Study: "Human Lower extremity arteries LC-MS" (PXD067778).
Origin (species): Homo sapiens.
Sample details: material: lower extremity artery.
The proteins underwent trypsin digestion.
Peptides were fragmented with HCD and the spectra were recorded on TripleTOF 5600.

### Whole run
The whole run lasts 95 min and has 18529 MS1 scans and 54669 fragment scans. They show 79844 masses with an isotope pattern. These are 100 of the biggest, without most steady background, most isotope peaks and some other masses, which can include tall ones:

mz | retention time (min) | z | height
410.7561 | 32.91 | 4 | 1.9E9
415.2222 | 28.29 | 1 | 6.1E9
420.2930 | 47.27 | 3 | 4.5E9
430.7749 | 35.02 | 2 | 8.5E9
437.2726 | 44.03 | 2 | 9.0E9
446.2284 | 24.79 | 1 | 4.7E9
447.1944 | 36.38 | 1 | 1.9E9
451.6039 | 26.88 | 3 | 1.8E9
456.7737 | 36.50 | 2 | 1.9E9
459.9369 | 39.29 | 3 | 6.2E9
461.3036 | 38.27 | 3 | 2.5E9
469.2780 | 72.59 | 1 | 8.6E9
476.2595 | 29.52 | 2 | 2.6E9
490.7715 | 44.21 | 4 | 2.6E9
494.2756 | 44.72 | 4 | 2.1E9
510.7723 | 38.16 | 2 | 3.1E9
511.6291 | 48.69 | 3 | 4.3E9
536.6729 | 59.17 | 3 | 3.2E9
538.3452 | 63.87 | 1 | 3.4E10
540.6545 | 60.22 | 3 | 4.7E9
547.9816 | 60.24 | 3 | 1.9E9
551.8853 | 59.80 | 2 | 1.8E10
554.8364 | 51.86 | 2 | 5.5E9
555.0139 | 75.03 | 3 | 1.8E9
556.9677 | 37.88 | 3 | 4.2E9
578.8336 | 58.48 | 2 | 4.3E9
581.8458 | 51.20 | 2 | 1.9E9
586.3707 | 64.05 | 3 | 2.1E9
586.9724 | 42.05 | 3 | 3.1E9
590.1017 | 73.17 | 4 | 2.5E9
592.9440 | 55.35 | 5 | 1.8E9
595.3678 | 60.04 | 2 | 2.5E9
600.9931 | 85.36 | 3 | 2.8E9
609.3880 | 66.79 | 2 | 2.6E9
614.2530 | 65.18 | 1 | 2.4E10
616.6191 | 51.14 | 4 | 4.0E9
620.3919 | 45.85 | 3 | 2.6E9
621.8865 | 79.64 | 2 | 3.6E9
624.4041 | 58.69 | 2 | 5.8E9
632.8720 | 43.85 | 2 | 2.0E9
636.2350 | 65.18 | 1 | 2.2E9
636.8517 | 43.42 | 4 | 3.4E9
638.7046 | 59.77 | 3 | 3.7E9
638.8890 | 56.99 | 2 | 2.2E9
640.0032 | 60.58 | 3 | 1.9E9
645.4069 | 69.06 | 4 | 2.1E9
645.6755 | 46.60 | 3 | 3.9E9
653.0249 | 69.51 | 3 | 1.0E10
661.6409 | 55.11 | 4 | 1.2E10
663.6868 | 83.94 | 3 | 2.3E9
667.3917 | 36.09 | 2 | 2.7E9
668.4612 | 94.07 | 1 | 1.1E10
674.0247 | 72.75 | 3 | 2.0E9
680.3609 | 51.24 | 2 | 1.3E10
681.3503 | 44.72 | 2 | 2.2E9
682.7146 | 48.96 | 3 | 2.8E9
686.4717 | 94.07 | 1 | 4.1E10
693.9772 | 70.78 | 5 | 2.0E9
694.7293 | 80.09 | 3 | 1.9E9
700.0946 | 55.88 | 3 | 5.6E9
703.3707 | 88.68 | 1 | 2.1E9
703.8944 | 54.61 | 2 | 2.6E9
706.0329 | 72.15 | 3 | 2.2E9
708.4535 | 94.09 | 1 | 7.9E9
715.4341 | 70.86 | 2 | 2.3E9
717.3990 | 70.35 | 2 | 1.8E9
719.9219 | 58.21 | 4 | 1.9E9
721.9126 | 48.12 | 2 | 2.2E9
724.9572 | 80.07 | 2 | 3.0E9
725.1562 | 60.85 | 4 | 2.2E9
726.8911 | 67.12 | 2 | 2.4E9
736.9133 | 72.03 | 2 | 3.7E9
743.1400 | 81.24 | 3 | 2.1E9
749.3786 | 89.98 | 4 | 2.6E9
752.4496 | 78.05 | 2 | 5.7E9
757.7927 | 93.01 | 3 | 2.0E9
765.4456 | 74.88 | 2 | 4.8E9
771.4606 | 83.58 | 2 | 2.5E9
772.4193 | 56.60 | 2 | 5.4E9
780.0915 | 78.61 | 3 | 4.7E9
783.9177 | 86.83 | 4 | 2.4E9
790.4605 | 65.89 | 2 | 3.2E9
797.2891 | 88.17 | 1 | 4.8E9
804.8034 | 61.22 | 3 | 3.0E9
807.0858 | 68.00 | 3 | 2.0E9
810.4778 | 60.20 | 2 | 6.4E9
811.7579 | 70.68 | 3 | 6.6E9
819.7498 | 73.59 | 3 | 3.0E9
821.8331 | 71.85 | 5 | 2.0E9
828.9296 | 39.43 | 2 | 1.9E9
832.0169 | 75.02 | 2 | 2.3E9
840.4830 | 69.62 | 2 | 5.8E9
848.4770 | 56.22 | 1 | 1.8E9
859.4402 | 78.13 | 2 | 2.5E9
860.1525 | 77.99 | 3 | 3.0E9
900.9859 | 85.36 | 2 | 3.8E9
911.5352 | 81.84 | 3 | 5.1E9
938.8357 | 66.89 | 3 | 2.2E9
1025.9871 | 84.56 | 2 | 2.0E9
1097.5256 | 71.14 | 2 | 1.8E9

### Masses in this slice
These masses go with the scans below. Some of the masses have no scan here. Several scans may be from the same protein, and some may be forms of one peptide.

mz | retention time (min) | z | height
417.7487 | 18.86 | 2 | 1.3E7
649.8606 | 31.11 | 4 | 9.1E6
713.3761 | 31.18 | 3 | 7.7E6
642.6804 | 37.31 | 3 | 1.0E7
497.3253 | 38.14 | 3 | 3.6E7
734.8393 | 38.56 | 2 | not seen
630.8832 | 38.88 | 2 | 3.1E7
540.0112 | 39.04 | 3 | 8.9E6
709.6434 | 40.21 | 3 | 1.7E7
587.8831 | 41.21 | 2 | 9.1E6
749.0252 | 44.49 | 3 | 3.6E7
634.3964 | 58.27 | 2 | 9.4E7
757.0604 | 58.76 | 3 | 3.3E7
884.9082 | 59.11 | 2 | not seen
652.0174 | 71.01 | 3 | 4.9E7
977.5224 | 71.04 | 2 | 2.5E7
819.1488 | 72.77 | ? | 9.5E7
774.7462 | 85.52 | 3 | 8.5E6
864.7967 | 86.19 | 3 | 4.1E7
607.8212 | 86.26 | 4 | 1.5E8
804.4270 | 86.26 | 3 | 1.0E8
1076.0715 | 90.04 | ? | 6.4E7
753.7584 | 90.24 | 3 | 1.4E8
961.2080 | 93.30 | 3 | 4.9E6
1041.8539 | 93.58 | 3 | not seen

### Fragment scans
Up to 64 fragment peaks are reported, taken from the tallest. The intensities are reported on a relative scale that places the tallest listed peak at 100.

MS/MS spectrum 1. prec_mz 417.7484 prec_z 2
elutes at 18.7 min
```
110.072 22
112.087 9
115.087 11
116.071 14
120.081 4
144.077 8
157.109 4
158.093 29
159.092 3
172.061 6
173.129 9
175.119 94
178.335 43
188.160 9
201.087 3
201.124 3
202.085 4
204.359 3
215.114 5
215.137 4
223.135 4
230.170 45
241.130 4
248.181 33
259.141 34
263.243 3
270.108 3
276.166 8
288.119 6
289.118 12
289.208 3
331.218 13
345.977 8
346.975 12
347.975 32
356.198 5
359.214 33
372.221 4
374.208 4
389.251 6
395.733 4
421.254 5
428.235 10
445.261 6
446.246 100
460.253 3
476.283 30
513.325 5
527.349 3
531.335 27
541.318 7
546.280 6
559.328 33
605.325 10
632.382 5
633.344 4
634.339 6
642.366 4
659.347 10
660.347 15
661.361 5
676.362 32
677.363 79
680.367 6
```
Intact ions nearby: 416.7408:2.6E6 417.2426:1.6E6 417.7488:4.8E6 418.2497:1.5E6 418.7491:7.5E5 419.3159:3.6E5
Fragment matches: none
Candidate sequences: no confident match

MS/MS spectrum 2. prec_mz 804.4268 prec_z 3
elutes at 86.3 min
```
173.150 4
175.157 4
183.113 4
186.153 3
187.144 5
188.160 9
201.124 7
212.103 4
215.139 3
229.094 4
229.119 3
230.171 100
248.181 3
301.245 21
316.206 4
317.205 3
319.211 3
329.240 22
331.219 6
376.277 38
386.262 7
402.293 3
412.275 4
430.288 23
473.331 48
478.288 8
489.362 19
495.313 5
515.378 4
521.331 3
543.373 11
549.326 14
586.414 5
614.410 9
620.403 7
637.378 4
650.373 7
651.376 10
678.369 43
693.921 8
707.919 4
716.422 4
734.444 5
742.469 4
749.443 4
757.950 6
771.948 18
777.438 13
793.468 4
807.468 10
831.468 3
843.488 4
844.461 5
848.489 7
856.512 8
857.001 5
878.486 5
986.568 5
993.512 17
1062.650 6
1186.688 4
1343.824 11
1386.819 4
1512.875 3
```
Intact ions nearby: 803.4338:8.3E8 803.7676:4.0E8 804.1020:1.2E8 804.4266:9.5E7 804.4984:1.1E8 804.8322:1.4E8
Fragment matches:
230.171,cleaved tag
331.219,b1
376.277,y1
478.288,b2
489.362,y2
521.331,a3
549.326,b3
620.403,y3
650.373,a4
678.369,b4
734.444,y4
749.443,a5
777.438,b5
831.468,y5-17
848.489,y5
878.486,b6
993.512,b7
Candidate sequences: {"[TMT6plex]-TFAEVTDLDNEVNNMLK[TMT6plex]": "firm"}
From: Laminin subunit gamma-1 (LAMC1, P11047)

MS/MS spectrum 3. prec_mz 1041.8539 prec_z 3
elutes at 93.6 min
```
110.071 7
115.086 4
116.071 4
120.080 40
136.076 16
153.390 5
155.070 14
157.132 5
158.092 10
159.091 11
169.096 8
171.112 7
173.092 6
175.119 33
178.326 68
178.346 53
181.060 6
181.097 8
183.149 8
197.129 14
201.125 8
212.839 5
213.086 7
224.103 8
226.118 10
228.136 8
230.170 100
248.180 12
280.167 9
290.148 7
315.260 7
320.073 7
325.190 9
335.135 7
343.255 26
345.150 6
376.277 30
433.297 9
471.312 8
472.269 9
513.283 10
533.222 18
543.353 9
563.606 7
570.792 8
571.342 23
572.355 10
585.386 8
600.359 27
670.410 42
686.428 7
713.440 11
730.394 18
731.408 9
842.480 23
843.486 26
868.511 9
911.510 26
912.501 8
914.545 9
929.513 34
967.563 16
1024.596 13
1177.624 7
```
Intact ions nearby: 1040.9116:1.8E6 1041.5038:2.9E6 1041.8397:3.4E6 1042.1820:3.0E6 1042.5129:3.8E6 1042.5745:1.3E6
Fragment matches:
120.080,immonium F
158.092,y1-17
175.119,y1
230.170,cleaved tag
290.148,y2
315.260,a1
343.255,b1
471.312,b2
572.355,a3
600.359,b3
713.440,b4
842.480,b5
911.510,b6-18
929.513,b6
1024.596,b7-18
Candidate sequences: {"[TMT6plex]-LQELESLIANLGTGDEMVTDQAFEDR": "good"}
From: Laminin subunit gamma-1 (LAMC1, P11047)

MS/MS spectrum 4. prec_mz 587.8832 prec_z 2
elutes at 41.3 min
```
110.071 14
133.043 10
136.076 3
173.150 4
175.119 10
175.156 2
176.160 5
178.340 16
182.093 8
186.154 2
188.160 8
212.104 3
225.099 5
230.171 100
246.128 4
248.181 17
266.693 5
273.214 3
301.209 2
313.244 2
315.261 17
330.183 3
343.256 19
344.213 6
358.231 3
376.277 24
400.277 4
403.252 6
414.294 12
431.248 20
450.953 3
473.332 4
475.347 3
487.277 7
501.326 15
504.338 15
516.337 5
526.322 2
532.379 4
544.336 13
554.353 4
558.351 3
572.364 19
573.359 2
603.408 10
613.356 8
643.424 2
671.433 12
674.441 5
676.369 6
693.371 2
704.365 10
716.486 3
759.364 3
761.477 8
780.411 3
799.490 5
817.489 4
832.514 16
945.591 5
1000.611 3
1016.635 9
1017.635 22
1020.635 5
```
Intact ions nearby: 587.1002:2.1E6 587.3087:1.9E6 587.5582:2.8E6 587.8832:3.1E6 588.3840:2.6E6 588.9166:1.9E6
Fragment matches:
230.171,cleaved tag
315.261,a1
343.256,b1
376.277,y1
414.294,b2
473.332,a3
501.326,b3
504.338,y2
554.353,b4-18
572.364,b4
603.408,y3
671.433,b5
674.441,y4
761.477,y5
799.490,b6
832.514,y6
Candidate sequences: {"[TMT6plex]-IASAVQK[TMT6plex]": "firm"}
From: Laminin subunit gamma-1 (LAMC1, P11047) (or a close relative)

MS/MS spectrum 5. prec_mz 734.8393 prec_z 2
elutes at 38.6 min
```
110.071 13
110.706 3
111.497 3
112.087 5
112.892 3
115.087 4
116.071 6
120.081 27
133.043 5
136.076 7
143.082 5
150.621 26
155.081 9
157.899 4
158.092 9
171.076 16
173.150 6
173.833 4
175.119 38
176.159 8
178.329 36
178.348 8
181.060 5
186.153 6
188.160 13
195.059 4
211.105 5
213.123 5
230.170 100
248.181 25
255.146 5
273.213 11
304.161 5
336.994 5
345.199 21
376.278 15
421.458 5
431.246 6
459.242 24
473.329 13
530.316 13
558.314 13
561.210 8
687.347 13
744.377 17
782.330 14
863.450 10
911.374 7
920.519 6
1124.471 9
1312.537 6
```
Fragment matches:
112.087,immonium R-17
120.081,immonium F
133.043,immonium C(cam)
158.092,y1-17
175.119,y1
230.170,cleaved tag
304.161,y2
345.199,b1
431.246,a2
459.242,b2
530.316,a3
558.314,b3
561.210,y4-17
687.347,b4
744.377,b5
782.330,y6
911.374,y7
1124.471,y9
Candidate sequences: {"[TMT6plex]-DNVEGFNC[Carbamidomethyl]ER": "firm"}
From: Laminin subunit gamma-1 (LAMC1, P11047)

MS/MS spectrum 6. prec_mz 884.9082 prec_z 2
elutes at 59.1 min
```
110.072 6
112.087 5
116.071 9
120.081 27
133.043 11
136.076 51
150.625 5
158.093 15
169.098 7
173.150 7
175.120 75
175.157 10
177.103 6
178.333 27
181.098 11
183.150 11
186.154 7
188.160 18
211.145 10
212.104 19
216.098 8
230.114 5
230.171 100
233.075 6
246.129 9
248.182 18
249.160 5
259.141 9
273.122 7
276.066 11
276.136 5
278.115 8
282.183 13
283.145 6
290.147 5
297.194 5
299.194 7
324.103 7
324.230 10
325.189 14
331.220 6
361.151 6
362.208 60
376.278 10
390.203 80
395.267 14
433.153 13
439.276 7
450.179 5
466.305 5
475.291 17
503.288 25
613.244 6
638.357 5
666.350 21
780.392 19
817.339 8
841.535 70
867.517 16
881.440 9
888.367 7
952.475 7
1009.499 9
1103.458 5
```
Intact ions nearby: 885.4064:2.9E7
Fragment matches:
112.087,immonium R-17
120.081,immonium F
133.043,immonium C(cam)
136.076,immonium Y
158.093,y1-17
175.120,y1
212.104,int(TAG-18)
216.098,int(NT)
230.114,int(TAG)
230.171,cleaved tag
273.122,y2-17
276.066,int(C[Carbamidomethyl]D)
276.136,int(AGF)
278.115,int(YN)
290.147,y2
324.103,int(YC[Carbamidomethyl])
362.208,a1
390.203,b1
433.153,y3-17
450.179,y3
475.291,a2
503.288,b2
613.244,y4
638.357,a3
666.350,b3
780.392,b4
817.339,y6
881.440,b5
888.367,y7
952.475,b6
1009.499,b7
1103.458,y9
Candidate sequences: {"[TMT6plex]-C[Carbamidomethyl]IYNTAGFYC[Carbamidomethyl]DR": "firm"}
From: Laminin subunit gamma-1 (LAMC1, P11047)

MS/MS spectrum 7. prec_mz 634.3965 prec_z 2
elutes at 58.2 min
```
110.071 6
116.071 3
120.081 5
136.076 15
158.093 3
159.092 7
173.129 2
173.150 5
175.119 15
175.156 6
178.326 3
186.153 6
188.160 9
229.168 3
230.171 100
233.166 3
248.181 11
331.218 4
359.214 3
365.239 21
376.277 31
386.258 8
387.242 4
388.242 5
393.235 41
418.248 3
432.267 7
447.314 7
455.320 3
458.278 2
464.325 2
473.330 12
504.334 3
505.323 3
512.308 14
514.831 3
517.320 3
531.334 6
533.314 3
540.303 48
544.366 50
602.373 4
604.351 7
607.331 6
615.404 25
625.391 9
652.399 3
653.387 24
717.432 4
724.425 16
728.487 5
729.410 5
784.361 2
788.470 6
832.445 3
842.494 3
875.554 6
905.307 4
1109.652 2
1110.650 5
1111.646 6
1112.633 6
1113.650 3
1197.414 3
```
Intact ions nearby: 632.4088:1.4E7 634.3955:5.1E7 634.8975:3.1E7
Fragment matches:
120.081,immonium F
136.076,immonium Y
230.171,cleaved tag
365.239,a1
376.277,y1
393.235,b1
447.314,y2
512.308,a2
540.303,b2
544.366,y3
615.404,y4
625.391,parent-18^2
653.387,b3
724.425,b4
728.487,y5
875.554,y6
Candidate sequences: {"[TMT6plex]-YFIAPAK[TMT6plex]": "firm"}
From: Laminin subunit gamma-1 (LAMC1, P11047)

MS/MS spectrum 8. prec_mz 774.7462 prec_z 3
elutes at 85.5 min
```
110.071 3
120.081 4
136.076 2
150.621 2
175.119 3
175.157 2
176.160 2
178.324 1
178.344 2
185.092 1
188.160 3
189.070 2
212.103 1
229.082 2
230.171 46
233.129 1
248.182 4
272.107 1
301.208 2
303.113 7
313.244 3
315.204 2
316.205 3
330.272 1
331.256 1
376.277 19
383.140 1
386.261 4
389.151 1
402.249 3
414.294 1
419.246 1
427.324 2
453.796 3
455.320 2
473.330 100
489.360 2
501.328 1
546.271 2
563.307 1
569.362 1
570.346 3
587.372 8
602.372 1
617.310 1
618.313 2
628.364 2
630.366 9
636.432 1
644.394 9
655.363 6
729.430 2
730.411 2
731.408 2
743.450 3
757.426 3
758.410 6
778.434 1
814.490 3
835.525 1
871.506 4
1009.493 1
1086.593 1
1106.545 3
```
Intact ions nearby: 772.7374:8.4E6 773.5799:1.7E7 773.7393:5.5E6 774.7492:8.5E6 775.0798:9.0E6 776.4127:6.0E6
Fragment matches:
136.076,immonium Y
175.119,y1
189.070,int(GM)
230.171,cleaved tag
301.208,b1
402.249,y3
414.294,b2
473.330,a3
501.328,b3
602.372,a4
630.366,b4
731.408,y6
743.450,b5
814.490,b6
871.506,b7
1009.493,y8
1106.545,y9
Candidate sequences: {"[TMT6plex]-ALSEIAGMTLPYDTLDQVR": "firm"}
From: NADH-ubiquinone oxidoreductase 75 kDa subunit, mitochondrial (NDUFS1, P28331)

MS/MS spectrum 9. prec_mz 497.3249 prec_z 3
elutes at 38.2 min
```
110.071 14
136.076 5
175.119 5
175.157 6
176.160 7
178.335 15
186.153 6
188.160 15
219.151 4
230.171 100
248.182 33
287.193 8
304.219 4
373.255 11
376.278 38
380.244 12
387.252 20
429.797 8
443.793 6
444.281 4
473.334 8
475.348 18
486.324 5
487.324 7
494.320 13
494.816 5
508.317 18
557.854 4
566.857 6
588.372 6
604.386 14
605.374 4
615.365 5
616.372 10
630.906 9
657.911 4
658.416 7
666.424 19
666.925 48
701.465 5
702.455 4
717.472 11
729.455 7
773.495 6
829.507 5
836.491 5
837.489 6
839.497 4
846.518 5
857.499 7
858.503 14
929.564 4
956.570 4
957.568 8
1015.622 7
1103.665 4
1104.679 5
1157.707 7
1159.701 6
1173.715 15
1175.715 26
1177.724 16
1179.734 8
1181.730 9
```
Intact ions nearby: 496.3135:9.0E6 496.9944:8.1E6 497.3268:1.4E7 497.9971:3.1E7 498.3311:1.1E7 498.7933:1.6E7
Fragment matches:
230.171,cleaved tag
287.193,b1
376.278,y1
387.252,b3^2
443.793,b4^2
475.348,y2
508.317,b5^2
557.854,b6^2
604.386,y3
717.472,y4
773.495,b3
846.518,y5
1015.622,b5
Candidate sequences: {"[TMT6plex]-GK[TMT6plex]ELEVK[TMT6plex]": "firm"}
From: Laminin subunit gamma-1 (LAMC1, P11047) (or a close relative)

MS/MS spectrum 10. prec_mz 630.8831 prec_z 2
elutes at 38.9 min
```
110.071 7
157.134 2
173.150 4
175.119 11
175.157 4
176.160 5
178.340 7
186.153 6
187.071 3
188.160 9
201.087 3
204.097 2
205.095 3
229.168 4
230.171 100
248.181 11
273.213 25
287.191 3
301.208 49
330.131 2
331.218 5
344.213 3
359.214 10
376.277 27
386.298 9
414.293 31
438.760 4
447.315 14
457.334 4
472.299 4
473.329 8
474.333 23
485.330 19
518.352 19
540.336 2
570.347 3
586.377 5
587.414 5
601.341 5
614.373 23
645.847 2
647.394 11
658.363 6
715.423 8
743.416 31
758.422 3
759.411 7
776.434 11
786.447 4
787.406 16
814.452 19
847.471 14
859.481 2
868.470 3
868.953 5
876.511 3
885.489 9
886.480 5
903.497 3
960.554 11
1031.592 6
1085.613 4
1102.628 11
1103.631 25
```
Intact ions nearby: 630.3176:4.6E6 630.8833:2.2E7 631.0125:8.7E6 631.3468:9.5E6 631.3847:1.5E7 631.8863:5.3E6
Fragment matches:
201.087,int(AE)
230.171,cleaved tag
273.213,a1
301.208,b1
330.131,int(AEE)
376.277,y1
386.298,a2
414.293,b2
447.315,y2
457.334,a3
485.330,b3
518.352,y3
586.377,a4
614.373,b4
647.394,y4
715.423,a5
743.416,b5
758.422,y5-18
759.411,y5-17
776.434,y5
814.452,b6
847.471,y6
885.489,b7
960.554,y7
Candidate sequences: {"[TMT6plex]-ALAEEAAK[TMT6plex]": "firm"}
From: Laminin subunit gamma-1 (LAMC1, P11047)
Apparently also in the isolation window: [TMT6plex]-ELEGEVESEQK[TMT6plex]R, charge 3, m/z 631.01; its peaks: y1 175.119, b2 472.299, b3 601.341, b4 658.363, b5 787.406, y5 876.511, b6 886.480

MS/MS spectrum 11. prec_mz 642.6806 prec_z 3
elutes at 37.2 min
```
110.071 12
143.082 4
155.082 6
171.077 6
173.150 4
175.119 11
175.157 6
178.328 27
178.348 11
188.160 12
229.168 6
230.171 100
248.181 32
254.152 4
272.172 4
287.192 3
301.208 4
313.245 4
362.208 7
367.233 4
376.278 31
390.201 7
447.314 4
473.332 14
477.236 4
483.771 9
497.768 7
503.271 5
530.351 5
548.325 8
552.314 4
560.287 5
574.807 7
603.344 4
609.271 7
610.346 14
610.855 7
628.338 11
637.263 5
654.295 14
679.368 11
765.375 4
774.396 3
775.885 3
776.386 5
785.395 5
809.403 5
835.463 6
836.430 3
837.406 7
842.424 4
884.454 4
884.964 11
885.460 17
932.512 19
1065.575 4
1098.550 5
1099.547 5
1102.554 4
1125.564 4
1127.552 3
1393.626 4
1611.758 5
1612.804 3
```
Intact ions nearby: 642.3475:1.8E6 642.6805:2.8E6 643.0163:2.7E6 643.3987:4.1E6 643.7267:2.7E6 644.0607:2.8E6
Fragment matches:
230.171,cleaved tag
254.152,int(PGV)
362.208,a1
376.278,y1
390.201,b1
477.236,b2
497.768,b4^2
548.325,y3
574.807,b6^2
609.271,a3
637.263,b3
679.368,y4
775.885,b10^2
776.386,b10^2 iso1
835.463,y6
932.512,y7
Candidate sequences: {"[TMT6plex]-C[Carbamidomethyl]SC[Carbamidomethyl]K[TMT6plex]PGVMGDK[TMT6plex]": "firm"}
From: Laminin subunit gamma-1 (LAMC1, P11047)

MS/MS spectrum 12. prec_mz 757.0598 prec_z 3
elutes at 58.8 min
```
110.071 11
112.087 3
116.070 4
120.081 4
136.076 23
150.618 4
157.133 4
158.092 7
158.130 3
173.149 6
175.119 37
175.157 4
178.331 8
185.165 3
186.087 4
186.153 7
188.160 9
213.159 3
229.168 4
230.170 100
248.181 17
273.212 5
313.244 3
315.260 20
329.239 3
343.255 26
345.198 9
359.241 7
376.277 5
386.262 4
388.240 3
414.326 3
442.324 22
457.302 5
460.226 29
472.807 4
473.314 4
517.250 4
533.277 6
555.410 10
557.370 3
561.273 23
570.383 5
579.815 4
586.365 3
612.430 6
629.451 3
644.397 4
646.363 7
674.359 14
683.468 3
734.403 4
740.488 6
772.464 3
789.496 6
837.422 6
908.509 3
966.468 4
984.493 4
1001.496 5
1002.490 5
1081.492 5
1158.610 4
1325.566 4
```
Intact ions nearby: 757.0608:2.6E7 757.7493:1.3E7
Fragment matches:
112.087,immonium R-17
136.076,immonium Y
158.092,y1-17
175.119,y1
230.170,cleaved tag
345.198,b1
359.241,y3
460.226,b2
472.807,y6^2
533.277,a3
561.273,b3
646.363,a4
674.359,b4
837.422,b5
966.468,b6
1081.492,b7
1325.566,b9
Candidate sequences: {"[TMT6plex]-DDTIYEDEDVK[TMT6plex]EAIR": "firm"}
From: Cytochrome b-c1 complex subunit 7 (UQCRB, P14927)
Apparently also in the isolation window: [TMT6plex]-IVLGQEQDSYGGK[TMT6plex]FDR, charge 3, m/z 757.41; its peaks: b2 442.324, b3 555.410, b4 612.430, b5 740.488, y8 1158.610

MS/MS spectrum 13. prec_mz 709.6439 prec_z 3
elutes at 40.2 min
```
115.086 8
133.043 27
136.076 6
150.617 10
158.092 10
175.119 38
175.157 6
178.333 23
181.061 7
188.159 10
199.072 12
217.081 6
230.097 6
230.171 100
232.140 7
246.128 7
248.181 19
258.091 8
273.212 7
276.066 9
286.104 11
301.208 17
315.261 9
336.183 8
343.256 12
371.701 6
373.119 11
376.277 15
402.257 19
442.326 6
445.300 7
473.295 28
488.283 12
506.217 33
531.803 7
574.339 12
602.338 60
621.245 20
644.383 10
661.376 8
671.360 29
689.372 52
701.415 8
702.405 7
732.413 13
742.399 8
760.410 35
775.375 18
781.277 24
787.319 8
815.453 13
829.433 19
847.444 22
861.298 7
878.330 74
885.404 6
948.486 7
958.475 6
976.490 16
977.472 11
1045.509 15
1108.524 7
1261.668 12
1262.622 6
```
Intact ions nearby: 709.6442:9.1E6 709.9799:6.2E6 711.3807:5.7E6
Fragment matches:
133.043,immonium C(cam)
158.092,y1-17
175.119,y1
199.072,int(ES-18)
217.081,int(ES)
230.097,int(PC[Carbamidomethyl]-28)
230.171,cleaved tag
232.140,y2
258.091,int(PC[Carbamidomethyl])
273.212,a1
276.066,int(C[Carbamidomethyl]D)
301.208,b1
373.119,int(PC[Carbamidomethyl]D)
402.257,b2
445.300,a3
473.295,b3
506.217,y4
602.338,b4
621.245,y5
661.376,a5
671.360,b5-18
689.372,b5
732.413,a6
742.399,b6-18
760.410,b6
781.277,y6
829.433,b7-18
847.444,b7
861.298,y7-17
878.330,y7
948.486,a8
958.475,b8-18
976.490,b8
Candidate sequences: {"[TMT6plex]-ATAESASEC[Carbamidomethyl]LPC[Carbamidomethyl]DC[Carbamidomethyl]NGR": "firm"}
From: Laminin subunit gamma-1 (LAMC1, P11047)

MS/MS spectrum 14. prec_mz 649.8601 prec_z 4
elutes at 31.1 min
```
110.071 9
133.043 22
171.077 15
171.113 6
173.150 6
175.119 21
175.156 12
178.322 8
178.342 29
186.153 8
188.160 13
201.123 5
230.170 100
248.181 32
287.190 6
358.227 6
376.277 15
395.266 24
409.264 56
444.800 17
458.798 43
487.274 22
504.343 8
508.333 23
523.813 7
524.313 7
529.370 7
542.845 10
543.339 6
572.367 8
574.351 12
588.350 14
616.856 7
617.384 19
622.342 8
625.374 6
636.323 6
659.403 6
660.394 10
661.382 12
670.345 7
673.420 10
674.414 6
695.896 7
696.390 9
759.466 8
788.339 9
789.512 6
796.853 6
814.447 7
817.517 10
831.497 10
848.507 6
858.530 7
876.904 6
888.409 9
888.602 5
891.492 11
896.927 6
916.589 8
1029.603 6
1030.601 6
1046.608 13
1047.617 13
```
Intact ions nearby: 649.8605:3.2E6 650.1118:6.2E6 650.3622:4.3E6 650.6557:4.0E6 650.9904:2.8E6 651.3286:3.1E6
Fragment matches:
133.043,immonium C(cam)
175.119,y1
230.170,cleaved tag
409.264,b3^2
458.798,b4^2
508.333,b5^2
523.813,y8^2
524.313,y8^2 iso1
572.367,y3-17
588.350,b6^2
617.384,int(TTGK[TMT6plex])
673.420,y4-17
695.896,b8^2
789.512,a3
817.517,b3
831.497,y6-17
848.507,y6
916.589,b4
1029.603,y8-17
1030.601,y8-17 iso1
1046.608,y8
1047.617,y8 iso1
Candidate sequences: {"[TMT6plex]-TK[TMT6plex]EVVC[Carbamidomethyl]TNC[Carbamidomethyl]PTGTTGK[TMT6plex]R": "firm"}
From: Laminin subunit gamma-1 (LAMC1, P11047)

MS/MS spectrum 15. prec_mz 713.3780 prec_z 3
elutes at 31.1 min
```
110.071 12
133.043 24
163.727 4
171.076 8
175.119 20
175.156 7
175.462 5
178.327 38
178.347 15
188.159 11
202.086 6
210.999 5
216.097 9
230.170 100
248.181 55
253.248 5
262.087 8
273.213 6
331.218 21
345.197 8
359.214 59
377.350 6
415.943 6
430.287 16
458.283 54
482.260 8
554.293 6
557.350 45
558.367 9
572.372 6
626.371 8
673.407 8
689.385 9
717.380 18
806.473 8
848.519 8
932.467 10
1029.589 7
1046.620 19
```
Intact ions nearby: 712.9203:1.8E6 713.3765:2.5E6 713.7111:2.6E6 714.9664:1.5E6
Compared with scan 14, the neutral mass is about 458.30 Da lighter. Shared peaks include that scan's y1, y6 and y8. Moved by the same mass: that scan's b3 to 359.214 (b1 here), b4 to 458.283 (b2 here).
Fragment matches:
133.043,immonium C(cam)
175.119,y1
216.097,int(TN)
230.170,cleaved tag
262.087,int(C[Carbamidomethyl]T)
331.218,a1
359.214,b1
430.287,a2
458.283,b2
557.350,b3
572.372,y3-17
689.385,a4
717.380,b4
848.519,y6
932.467,b6
1029.589,y8-17
1046.620,y8
Candidate sequences: {"[TMT6plex]-EVVC[Carbamidomethyl]TNC[Carbamidomethyl]PTGTTGK[TMT6plex]R": "firm"}
From: Laminin subunit gamma-1 (LAMC1, P11047)

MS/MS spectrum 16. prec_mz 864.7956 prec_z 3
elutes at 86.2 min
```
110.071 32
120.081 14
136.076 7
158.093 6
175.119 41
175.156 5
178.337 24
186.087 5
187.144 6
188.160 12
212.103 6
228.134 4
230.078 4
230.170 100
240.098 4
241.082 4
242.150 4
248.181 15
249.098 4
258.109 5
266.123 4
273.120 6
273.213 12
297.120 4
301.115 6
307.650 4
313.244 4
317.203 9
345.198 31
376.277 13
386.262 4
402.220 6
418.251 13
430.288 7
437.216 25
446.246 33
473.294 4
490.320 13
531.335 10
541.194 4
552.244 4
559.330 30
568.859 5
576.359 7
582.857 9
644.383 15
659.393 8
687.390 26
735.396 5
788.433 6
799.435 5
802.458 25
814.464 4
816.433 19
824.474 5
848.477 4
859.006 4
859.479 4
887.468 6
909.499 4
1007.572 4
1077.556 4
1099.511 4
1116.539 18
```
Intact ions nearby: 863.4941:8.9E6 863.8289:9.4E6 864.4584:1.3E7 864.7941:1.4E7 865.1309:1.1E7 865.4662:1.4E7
Fragment matches:
120.081,immonium F
158.093,y1-17
175.119,y1
186.087,int(AN)
228.134,int(LN)
230.078,int(ND)
230.170,cleaved tag
240.098,int(QE-18)
242.150,int(LQ)
258.109,int(QE)
273.120,y2-17
301.115,int(AND)
317.203,a1
345.198,b1
418.251,a2
437.216,y3
446.246,b2
473.294,int(K[TMT6plex]D)
531.335,a3
552.244,y4
559.330,b3
659.393,a4
687.390,b4
788.433,a5
816.433,b5
859.479,a6
887.468,b6
909.499,y5
1099.511,b8-17
1116.539,b8
Candidate sequences: {"[TMT6plex]-DTLQEANDILNNLK[TMT6plex]DFDR": "firm"}
From: Laminin subunit gamma-1 (LAMC1, P11047)

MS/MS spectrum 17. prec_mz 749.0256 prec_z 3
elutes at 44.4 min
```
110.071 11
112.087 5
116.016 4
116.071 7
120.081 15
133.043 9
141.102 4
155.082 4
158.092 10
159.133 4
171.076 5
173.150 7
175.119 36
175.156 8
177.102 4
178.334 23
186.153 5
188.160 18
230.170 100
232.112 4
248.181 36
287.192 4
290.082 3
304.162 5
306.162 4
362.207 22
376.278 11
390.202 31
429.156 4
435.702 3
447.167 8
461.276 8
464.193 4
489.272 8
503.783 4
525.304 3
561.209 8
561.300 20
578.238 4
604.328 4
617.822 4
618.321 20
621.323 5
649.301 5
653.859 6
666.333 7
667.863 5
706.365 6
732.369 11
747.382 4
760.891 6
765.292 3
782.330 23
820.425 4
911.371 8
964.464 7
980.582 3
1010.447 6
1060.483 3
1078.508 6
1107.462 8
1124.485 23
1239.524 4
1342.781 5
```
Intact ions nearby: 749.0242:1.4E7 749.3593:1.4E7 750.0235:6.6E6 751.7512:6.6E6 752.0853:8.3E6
Relative to scan 5, this peptide measures about 776.39 Da heavier. Shared peaks include that scan's y1, y2, y6, y7 and y9.
Fragment matches:
112.087,immonium R-17
120.081,immonium F
133.043,immonium C(cam)
158.092,y1-17
175.119,y1
230.170,cleaved tag
290.082,int(C[Carbamidomethyl]E)
304.162,y2
362.207,a1
390.202,b1
447.167,y3-17
461.276,a2
464.193,y3
489.272,b2
503.783,b4^2
561.209,y4-17
561.300,b5^2
578.238,y4
618.321,b6^2
649.301,b3
667.863,b7^2
732.369,b8^2
760.891,b9^2
765.292,y6-17
782.330,y6
911.371,y7
1010.447,y8
1107.462,y9-17
1124.485,y9
1239.524,y10
Candidate sequences: {"[TMT6plex]-C[Carbamidomethyl]VC[Carbamidomethyl]K[TMT6plex]DNVEGFNC[Carbamidomethyl]ER": "firm"}
From: Laminin subunit gamma-1 (LAMC1, P11047)

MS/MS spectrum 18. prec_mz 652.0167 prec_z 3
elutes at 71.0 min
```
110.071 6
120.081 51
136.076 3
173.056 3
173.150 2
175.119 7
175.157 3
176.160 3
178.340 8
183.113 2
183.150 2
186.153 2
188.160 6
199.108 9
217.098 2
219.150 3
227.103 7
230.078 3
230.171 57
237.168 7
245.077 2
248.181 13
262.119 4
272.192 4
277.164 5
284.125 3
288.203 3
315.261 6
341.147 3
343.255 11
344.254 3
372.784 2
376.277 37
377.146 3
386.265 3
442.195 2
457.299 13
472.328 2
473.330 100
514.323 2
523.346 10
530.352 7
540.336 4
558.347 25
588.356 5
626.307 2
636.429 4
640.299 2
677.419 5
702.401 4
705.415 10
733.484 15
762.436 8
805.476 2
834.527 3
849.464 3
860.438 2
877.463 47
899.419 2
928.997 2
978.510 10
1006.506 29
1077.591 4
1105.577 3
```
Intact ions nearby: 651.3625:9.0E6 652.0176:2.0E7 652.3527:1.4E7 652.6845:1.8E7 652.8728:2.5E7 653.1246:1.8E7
Fragment matches:
120.081,immonium F
173.056,int(GD)
230.078,int(ND)
230.171,cleaved tag
237.168,y2^2
245.077,int(DE)
262.119,int(FN)
315.261,a1
343.255,b1
376.277,y1
377.146,int(FND)
457.299,b2
473.330,y2
530.352,a3
540.336,b3-18
558.347,b3
588.356,y3
677.419,a4
702.401,y4
705.415,b4
762.436,b5
849.464,y5
860.438,b6-17
877.463,b6
978.510,a7
1006.506,b7
1077.591,y7
1105.577,b8
Candidate sequences: {"[TMT6plex]-LNTFGDEVFNDPK[TMT6plex]": "firm"}
From: Laminin subunit gamma-1 (LAMC1, P11047)

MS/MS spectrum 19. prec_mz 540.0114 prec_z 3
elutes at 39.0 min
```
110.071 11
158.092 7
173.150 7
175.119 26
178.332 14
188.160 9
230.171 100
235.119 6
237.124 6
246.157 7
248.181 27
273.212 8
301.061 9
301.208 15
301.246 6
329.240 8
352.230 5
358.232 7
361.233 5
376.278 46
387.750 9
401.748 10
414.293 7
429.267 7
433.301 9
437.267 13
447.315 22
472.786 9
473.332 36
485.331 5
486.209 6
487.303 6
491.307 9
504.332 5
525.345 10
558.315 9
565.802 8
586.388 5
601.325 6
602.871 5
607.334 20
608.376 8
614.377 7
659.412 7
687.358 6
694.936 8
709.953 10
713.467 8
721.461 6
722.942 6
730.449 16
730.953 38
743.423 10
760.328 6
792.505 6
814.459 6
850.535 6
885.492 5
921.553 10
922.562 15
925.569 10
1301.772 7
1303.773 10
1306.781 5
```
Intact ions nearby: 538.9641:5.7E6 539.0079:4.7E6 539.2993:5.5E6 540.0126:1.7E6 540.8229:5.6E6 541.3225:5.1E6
Relative to scan 10, this peptide measures about 357.26 Da heavier. Shared peaks include that scan's b1, b2, b3, b4, b5, b6, b7 and y1.
Fragment matches:
230.171,cleaved tag
273.212,a1
301.208,b1
376.278,y1
414.293,b2
485.331,b3
602.871,y7^2
614.377,b4
659.412,y8^2
743.423,b5
814.459,b6
885.492,b7
Candidate sequences: {"[TMT6plex]-ALAEEAAK[TMT6plex]K[TMT6plex]": "firm"}
From: Laminin subunit gamma-1 (LAMC1, P11047)

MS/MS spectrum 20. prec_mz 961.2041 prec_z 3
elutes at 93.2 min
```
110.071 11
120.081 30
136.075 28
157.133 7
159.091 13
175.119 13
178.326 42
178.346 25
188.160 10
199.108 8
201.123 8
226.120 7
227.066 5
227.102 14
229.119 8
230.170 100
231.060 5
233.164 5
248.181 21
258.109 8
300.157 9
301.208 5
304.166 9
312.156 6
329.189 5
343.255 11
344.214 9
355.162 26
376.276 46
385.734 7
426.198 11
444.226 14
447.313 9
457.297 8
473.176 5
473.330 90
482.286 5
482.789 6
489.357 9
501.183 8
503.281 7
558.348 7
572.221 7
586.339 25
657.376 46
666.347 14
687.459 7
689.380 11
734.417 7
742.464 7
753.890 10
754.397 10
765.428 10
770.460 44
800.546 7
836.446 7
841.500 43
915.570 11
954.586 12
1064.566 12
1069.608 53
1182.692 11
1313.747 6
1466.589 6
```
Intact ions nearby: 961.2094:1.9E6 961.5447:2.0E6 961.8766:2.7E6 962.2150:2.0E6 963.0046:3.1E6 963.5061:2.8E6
Fragment matches:
199.108,int(EP-28)
201.123,int(LD-28)
227.102,int(EP)
229.119,int(LD)
230.170,cleaved tag
258.109,int(EQ)
300.157,int(ALD)
344.214,b1
355.162,int(PEQ)
376.276,y1
426.198,int(PEQA)
457.297,b2
473.330,y2
558.348,a3
586.339,b3
657.376,b4
687.459,y4
742.464,a5
770.460,b5
800.546,y5
841.500,b6
915.570,y6
954.586,b7
1069.608,b8
1182.692,b9
1313.747,b10
Candidate sequences: {"[TMT6plex]-NLEALALDLMEPEQAVDLTLPK[TMT6plex]": "firm"}
From: X-ray repair cross-complementing protein 6 (XRCC6, P12956)

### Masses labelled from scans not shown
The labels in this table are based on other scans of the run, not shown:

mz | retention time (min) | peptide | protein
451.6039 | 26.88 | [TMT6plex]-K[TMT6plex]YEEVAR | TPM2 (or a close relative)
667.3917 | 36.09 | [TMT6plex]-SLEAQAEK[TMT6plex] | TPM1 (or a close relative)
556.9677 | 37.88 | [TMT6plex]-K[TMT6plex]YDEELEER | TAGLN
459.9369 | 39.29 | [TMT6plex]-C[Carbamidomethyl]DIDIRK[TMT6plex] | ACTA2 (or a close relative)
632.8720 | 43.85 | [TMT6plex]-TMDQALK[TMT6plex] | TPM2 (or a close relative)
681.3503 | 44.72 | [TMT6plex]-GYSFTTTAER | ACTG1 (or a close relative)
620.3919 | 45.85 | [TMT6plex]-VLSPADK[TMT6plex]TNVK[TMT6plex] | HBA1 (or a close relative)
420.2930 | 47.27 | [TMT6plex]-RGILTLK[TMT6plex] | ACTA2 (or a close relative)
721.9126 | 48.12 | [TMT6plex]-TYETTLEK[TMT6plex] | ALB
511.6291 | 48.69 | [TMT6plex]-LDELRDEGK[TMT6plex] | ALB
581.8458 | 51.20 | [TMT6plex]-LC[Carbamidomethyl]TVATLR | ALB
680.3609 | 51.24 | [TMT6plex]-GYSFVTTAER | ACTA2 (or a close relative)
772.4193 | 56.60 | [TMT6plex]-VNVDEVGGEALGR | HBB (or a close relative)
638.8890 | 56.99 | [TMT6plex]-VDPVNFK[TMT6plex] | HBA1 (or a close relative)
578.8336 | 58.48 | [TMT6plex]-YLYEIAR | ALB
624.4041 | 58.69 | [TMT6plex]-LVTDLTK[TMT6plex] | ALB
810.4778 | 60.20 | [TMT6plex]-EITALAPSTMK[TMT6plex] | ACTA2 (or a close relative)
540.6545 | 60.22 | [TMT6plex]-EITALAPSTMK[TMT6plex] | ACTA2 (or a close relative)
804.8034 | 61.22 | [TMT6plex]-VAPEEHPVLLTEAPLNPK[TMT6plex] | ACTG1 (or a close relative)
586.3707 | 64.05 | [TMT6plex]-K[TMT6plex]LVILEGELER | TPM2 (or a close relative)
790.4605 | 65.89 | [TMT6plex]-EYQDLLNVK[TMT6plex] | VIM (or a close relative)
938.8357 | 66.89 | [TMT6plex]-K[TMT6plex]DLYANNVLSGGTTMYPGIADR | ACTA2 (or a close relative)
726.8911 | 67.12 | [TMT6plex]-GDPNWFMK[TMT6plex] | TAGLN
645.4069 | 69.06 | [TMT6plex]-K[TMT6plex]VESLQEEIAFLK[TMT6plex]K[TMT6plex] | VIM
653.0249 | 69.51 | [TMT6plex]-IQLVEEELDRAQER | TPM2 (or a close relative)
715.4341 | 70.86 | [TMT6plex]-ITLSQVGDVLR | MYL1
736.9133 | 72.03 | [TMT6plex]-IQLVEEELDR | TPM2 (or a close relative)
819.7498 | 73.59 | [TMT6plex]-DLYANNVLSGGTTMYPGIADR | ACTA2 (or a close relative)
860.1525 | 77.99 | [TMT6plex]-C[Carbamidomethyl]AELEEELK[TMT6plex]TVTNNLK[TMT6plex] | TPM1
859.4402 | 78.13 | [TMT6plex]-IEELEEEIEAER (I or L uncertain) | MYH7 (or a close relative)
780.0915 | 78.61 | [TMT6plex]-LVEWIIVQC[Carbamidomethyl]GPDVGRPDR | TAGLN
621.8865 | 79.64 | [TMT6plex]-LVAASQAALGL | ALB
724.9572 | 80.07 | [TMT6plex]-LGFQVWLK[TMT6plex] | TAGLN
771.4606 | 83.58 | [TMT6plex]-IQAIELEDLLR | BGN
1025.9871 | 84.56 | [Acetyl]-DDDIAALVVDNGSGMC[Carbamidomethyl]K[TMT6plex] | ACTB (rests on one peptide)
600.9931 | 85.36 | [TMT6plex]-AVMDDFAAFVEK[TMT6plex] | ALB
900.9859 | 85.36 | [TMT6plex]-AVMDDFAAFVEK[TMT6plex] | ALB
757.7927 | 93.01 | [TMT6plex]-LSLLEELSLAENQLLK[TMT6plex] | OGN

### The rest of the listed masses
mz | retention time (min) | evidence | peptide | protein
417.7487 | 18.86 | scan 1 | not assigned | -
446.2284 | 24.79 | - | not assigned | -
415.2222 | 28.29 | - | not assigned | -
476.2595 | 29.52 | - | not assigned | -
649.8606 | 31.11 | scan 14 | [TMT6plex]-TK[TMT6plex]EVVC[Carbamidomethyl]TNC[Carbamidomethyl]PTGTTGK[TMT6plex]R | LAMC1
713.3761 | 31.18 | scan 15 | [TMT6plex]-EVVC[Carbamidomethyl]TNC[Carbamidomethyl]PTGTTGK[TMT6plex]R | LAMC1
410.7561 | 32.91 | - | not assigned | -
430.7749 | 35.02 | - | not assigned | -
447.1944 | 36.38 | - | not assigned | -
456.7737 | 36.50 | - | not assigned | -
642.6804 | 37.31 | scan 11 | [TMT6plex]-C[Carbamidomethyl]SC[Carbamidomethyl]K[TMT6plex]PGVMGDK[TMT6plex] | LAMC1
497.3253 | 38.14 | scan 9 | [TMT6plex]-GK[TMT6plex]ELEVK[TMT6plex] | LAMC1 (or a close relative)
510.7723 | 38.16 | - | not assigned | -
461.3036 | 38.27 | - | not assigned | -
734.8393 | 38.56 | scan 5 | [TMT6plex]-DNVEGFNC[Carbamidomethyl]ER | LAMC1
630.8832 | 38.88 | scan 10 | [TMT6plex]-ALAEEAAK[TMT6plex] | LAMC1
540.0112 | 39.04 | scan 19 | [TMT6plex]-ALAEEAAK[TMT6plex]K[TMT6plex] | LAMC1
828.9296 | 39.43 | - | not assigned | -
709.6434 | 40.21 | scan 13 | [TMT6plex]-ATAESASEC[Carbamidomethyl]LPC[Carbamidomethyl]DC[Carbamidomethyl]NGR | LAMC1
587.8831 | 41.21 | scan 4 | [TMT6plex]-IASAVQK[TMT6plex] | LAMC1 (or a close relative)
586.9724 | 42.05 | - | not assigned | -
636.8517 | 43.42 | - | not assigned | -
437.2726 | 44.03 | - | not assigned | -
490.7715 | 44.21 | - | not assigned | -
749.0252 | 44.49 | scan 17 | [TMT6plex]-C[Carbamidomethyl]VC[Carbamidomethyl]K[TMT6plex]DNVEGFNC[Carbamidomethyl]ER | LAMC1
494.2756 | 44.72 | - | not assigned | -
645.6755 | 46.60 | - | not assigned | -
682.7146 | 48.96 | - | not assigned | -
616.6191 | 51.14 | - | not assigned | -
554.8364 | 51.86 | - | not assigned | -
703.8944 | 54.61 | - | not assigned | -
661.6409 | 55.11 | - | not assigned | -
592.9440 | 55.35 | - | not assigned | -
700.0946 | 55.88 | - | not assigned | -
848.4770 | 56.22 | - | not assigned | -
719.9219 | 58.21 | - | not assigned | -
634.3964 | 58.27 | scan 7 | [TMT6plex]-YFIAPAK[TMT6plex] | LAMC1
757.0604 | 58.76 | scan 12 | [TMT6plex]-DDTIYEDEDVK[TMT6plex]EAIR | UQCRB
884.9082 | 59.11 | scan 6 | [TMT6plex]-C[Carbamidomethyl]IYNTAGFYC[Carbamidomethyl]DR | LAMC1
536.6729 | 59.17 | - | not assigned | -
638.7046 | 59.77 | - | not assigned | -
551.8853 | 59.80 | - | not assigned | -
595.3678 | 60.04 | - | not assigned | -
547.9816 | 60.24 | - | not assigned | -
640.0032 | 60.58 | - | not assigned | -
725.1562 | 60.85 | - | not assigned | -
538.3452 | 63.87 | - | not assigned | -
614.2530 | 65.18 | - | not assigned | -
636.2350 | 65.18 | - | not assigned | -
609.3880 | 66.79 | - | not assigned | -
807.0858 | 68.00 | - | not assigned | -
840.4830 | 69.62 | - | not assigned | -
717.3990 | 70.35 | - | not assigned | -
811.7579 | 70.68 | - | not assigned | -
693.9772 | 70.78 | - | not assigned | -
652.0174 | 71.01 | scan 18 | [TMT6plex]-LNTFGDEVFNDPK[TMT6plex] | LAMC1
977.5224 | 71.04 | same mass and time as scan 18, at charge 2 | [TMT6plex]-LNTFGDEVFNDPK[TMT6plex] | LAMC1
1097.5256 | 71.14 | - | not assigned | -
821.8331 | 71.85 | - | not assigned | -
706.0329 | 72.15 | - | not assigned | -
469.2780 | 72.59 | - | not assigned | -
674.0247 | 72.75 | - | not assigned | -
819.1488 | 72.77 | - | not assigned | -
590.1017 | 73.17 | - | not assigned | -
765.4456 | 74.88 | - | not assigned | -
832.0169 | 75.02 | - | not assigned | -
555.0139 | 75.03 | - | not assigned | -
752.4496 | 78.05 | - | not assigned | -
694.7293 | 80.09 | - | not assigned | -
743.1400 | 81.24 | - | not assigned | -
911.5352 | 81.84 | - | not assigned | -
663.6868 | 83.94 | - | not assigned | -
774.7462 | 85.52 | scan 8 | [TMT6plex]-ALSEIAGMTLPYDTLDQVR | NDUFS1
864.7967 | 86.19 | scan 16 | [TMT6plex]-DTLQEANDILNNLK[TMT6plex]DFDR | LAMC1
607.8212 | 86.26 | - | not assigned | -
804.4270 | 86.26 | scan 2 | [TMT6plex]-TFAEVTDLDNEVNNMLK[TMT6plex] | LAMC1
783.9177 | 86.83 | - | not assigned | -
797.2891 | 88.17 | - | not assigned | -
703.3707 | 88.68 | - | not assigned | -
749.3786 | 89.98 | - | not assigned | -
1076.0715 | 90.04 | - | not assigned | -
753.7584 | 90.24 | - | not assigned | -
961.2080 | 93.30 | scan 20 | [TMT6plex]-NLEALALDLMEPEQAVDLTLPK[TMT6plex] | XRCC6
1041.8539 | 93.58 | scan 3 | [TMT6plex]-LQELESLIANLGTGDEMVTDQAFEDR | LAMC1
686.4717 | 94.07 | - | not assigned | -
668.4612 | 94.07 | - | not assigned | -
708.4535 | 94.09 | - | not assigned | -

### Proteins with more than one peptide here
- Scans 2, 3, 4, 5, 6, 7, 9, 10, 11, 13, 14, 15, 16, 17, 18 and 19: 16 peptides of Laminin subunit gamma-1 (LAMC1, P11047). These scans cover residues 256-268, 331-347, 416-426, 463-476, 558-564, 787-803, 852-863, 1049-1074, 1316-1322, 1347-1355, 1358-1375, 1432-1438 and 1450-1466 of its 1609 residues. 2 of the peptides could also come from a close relative.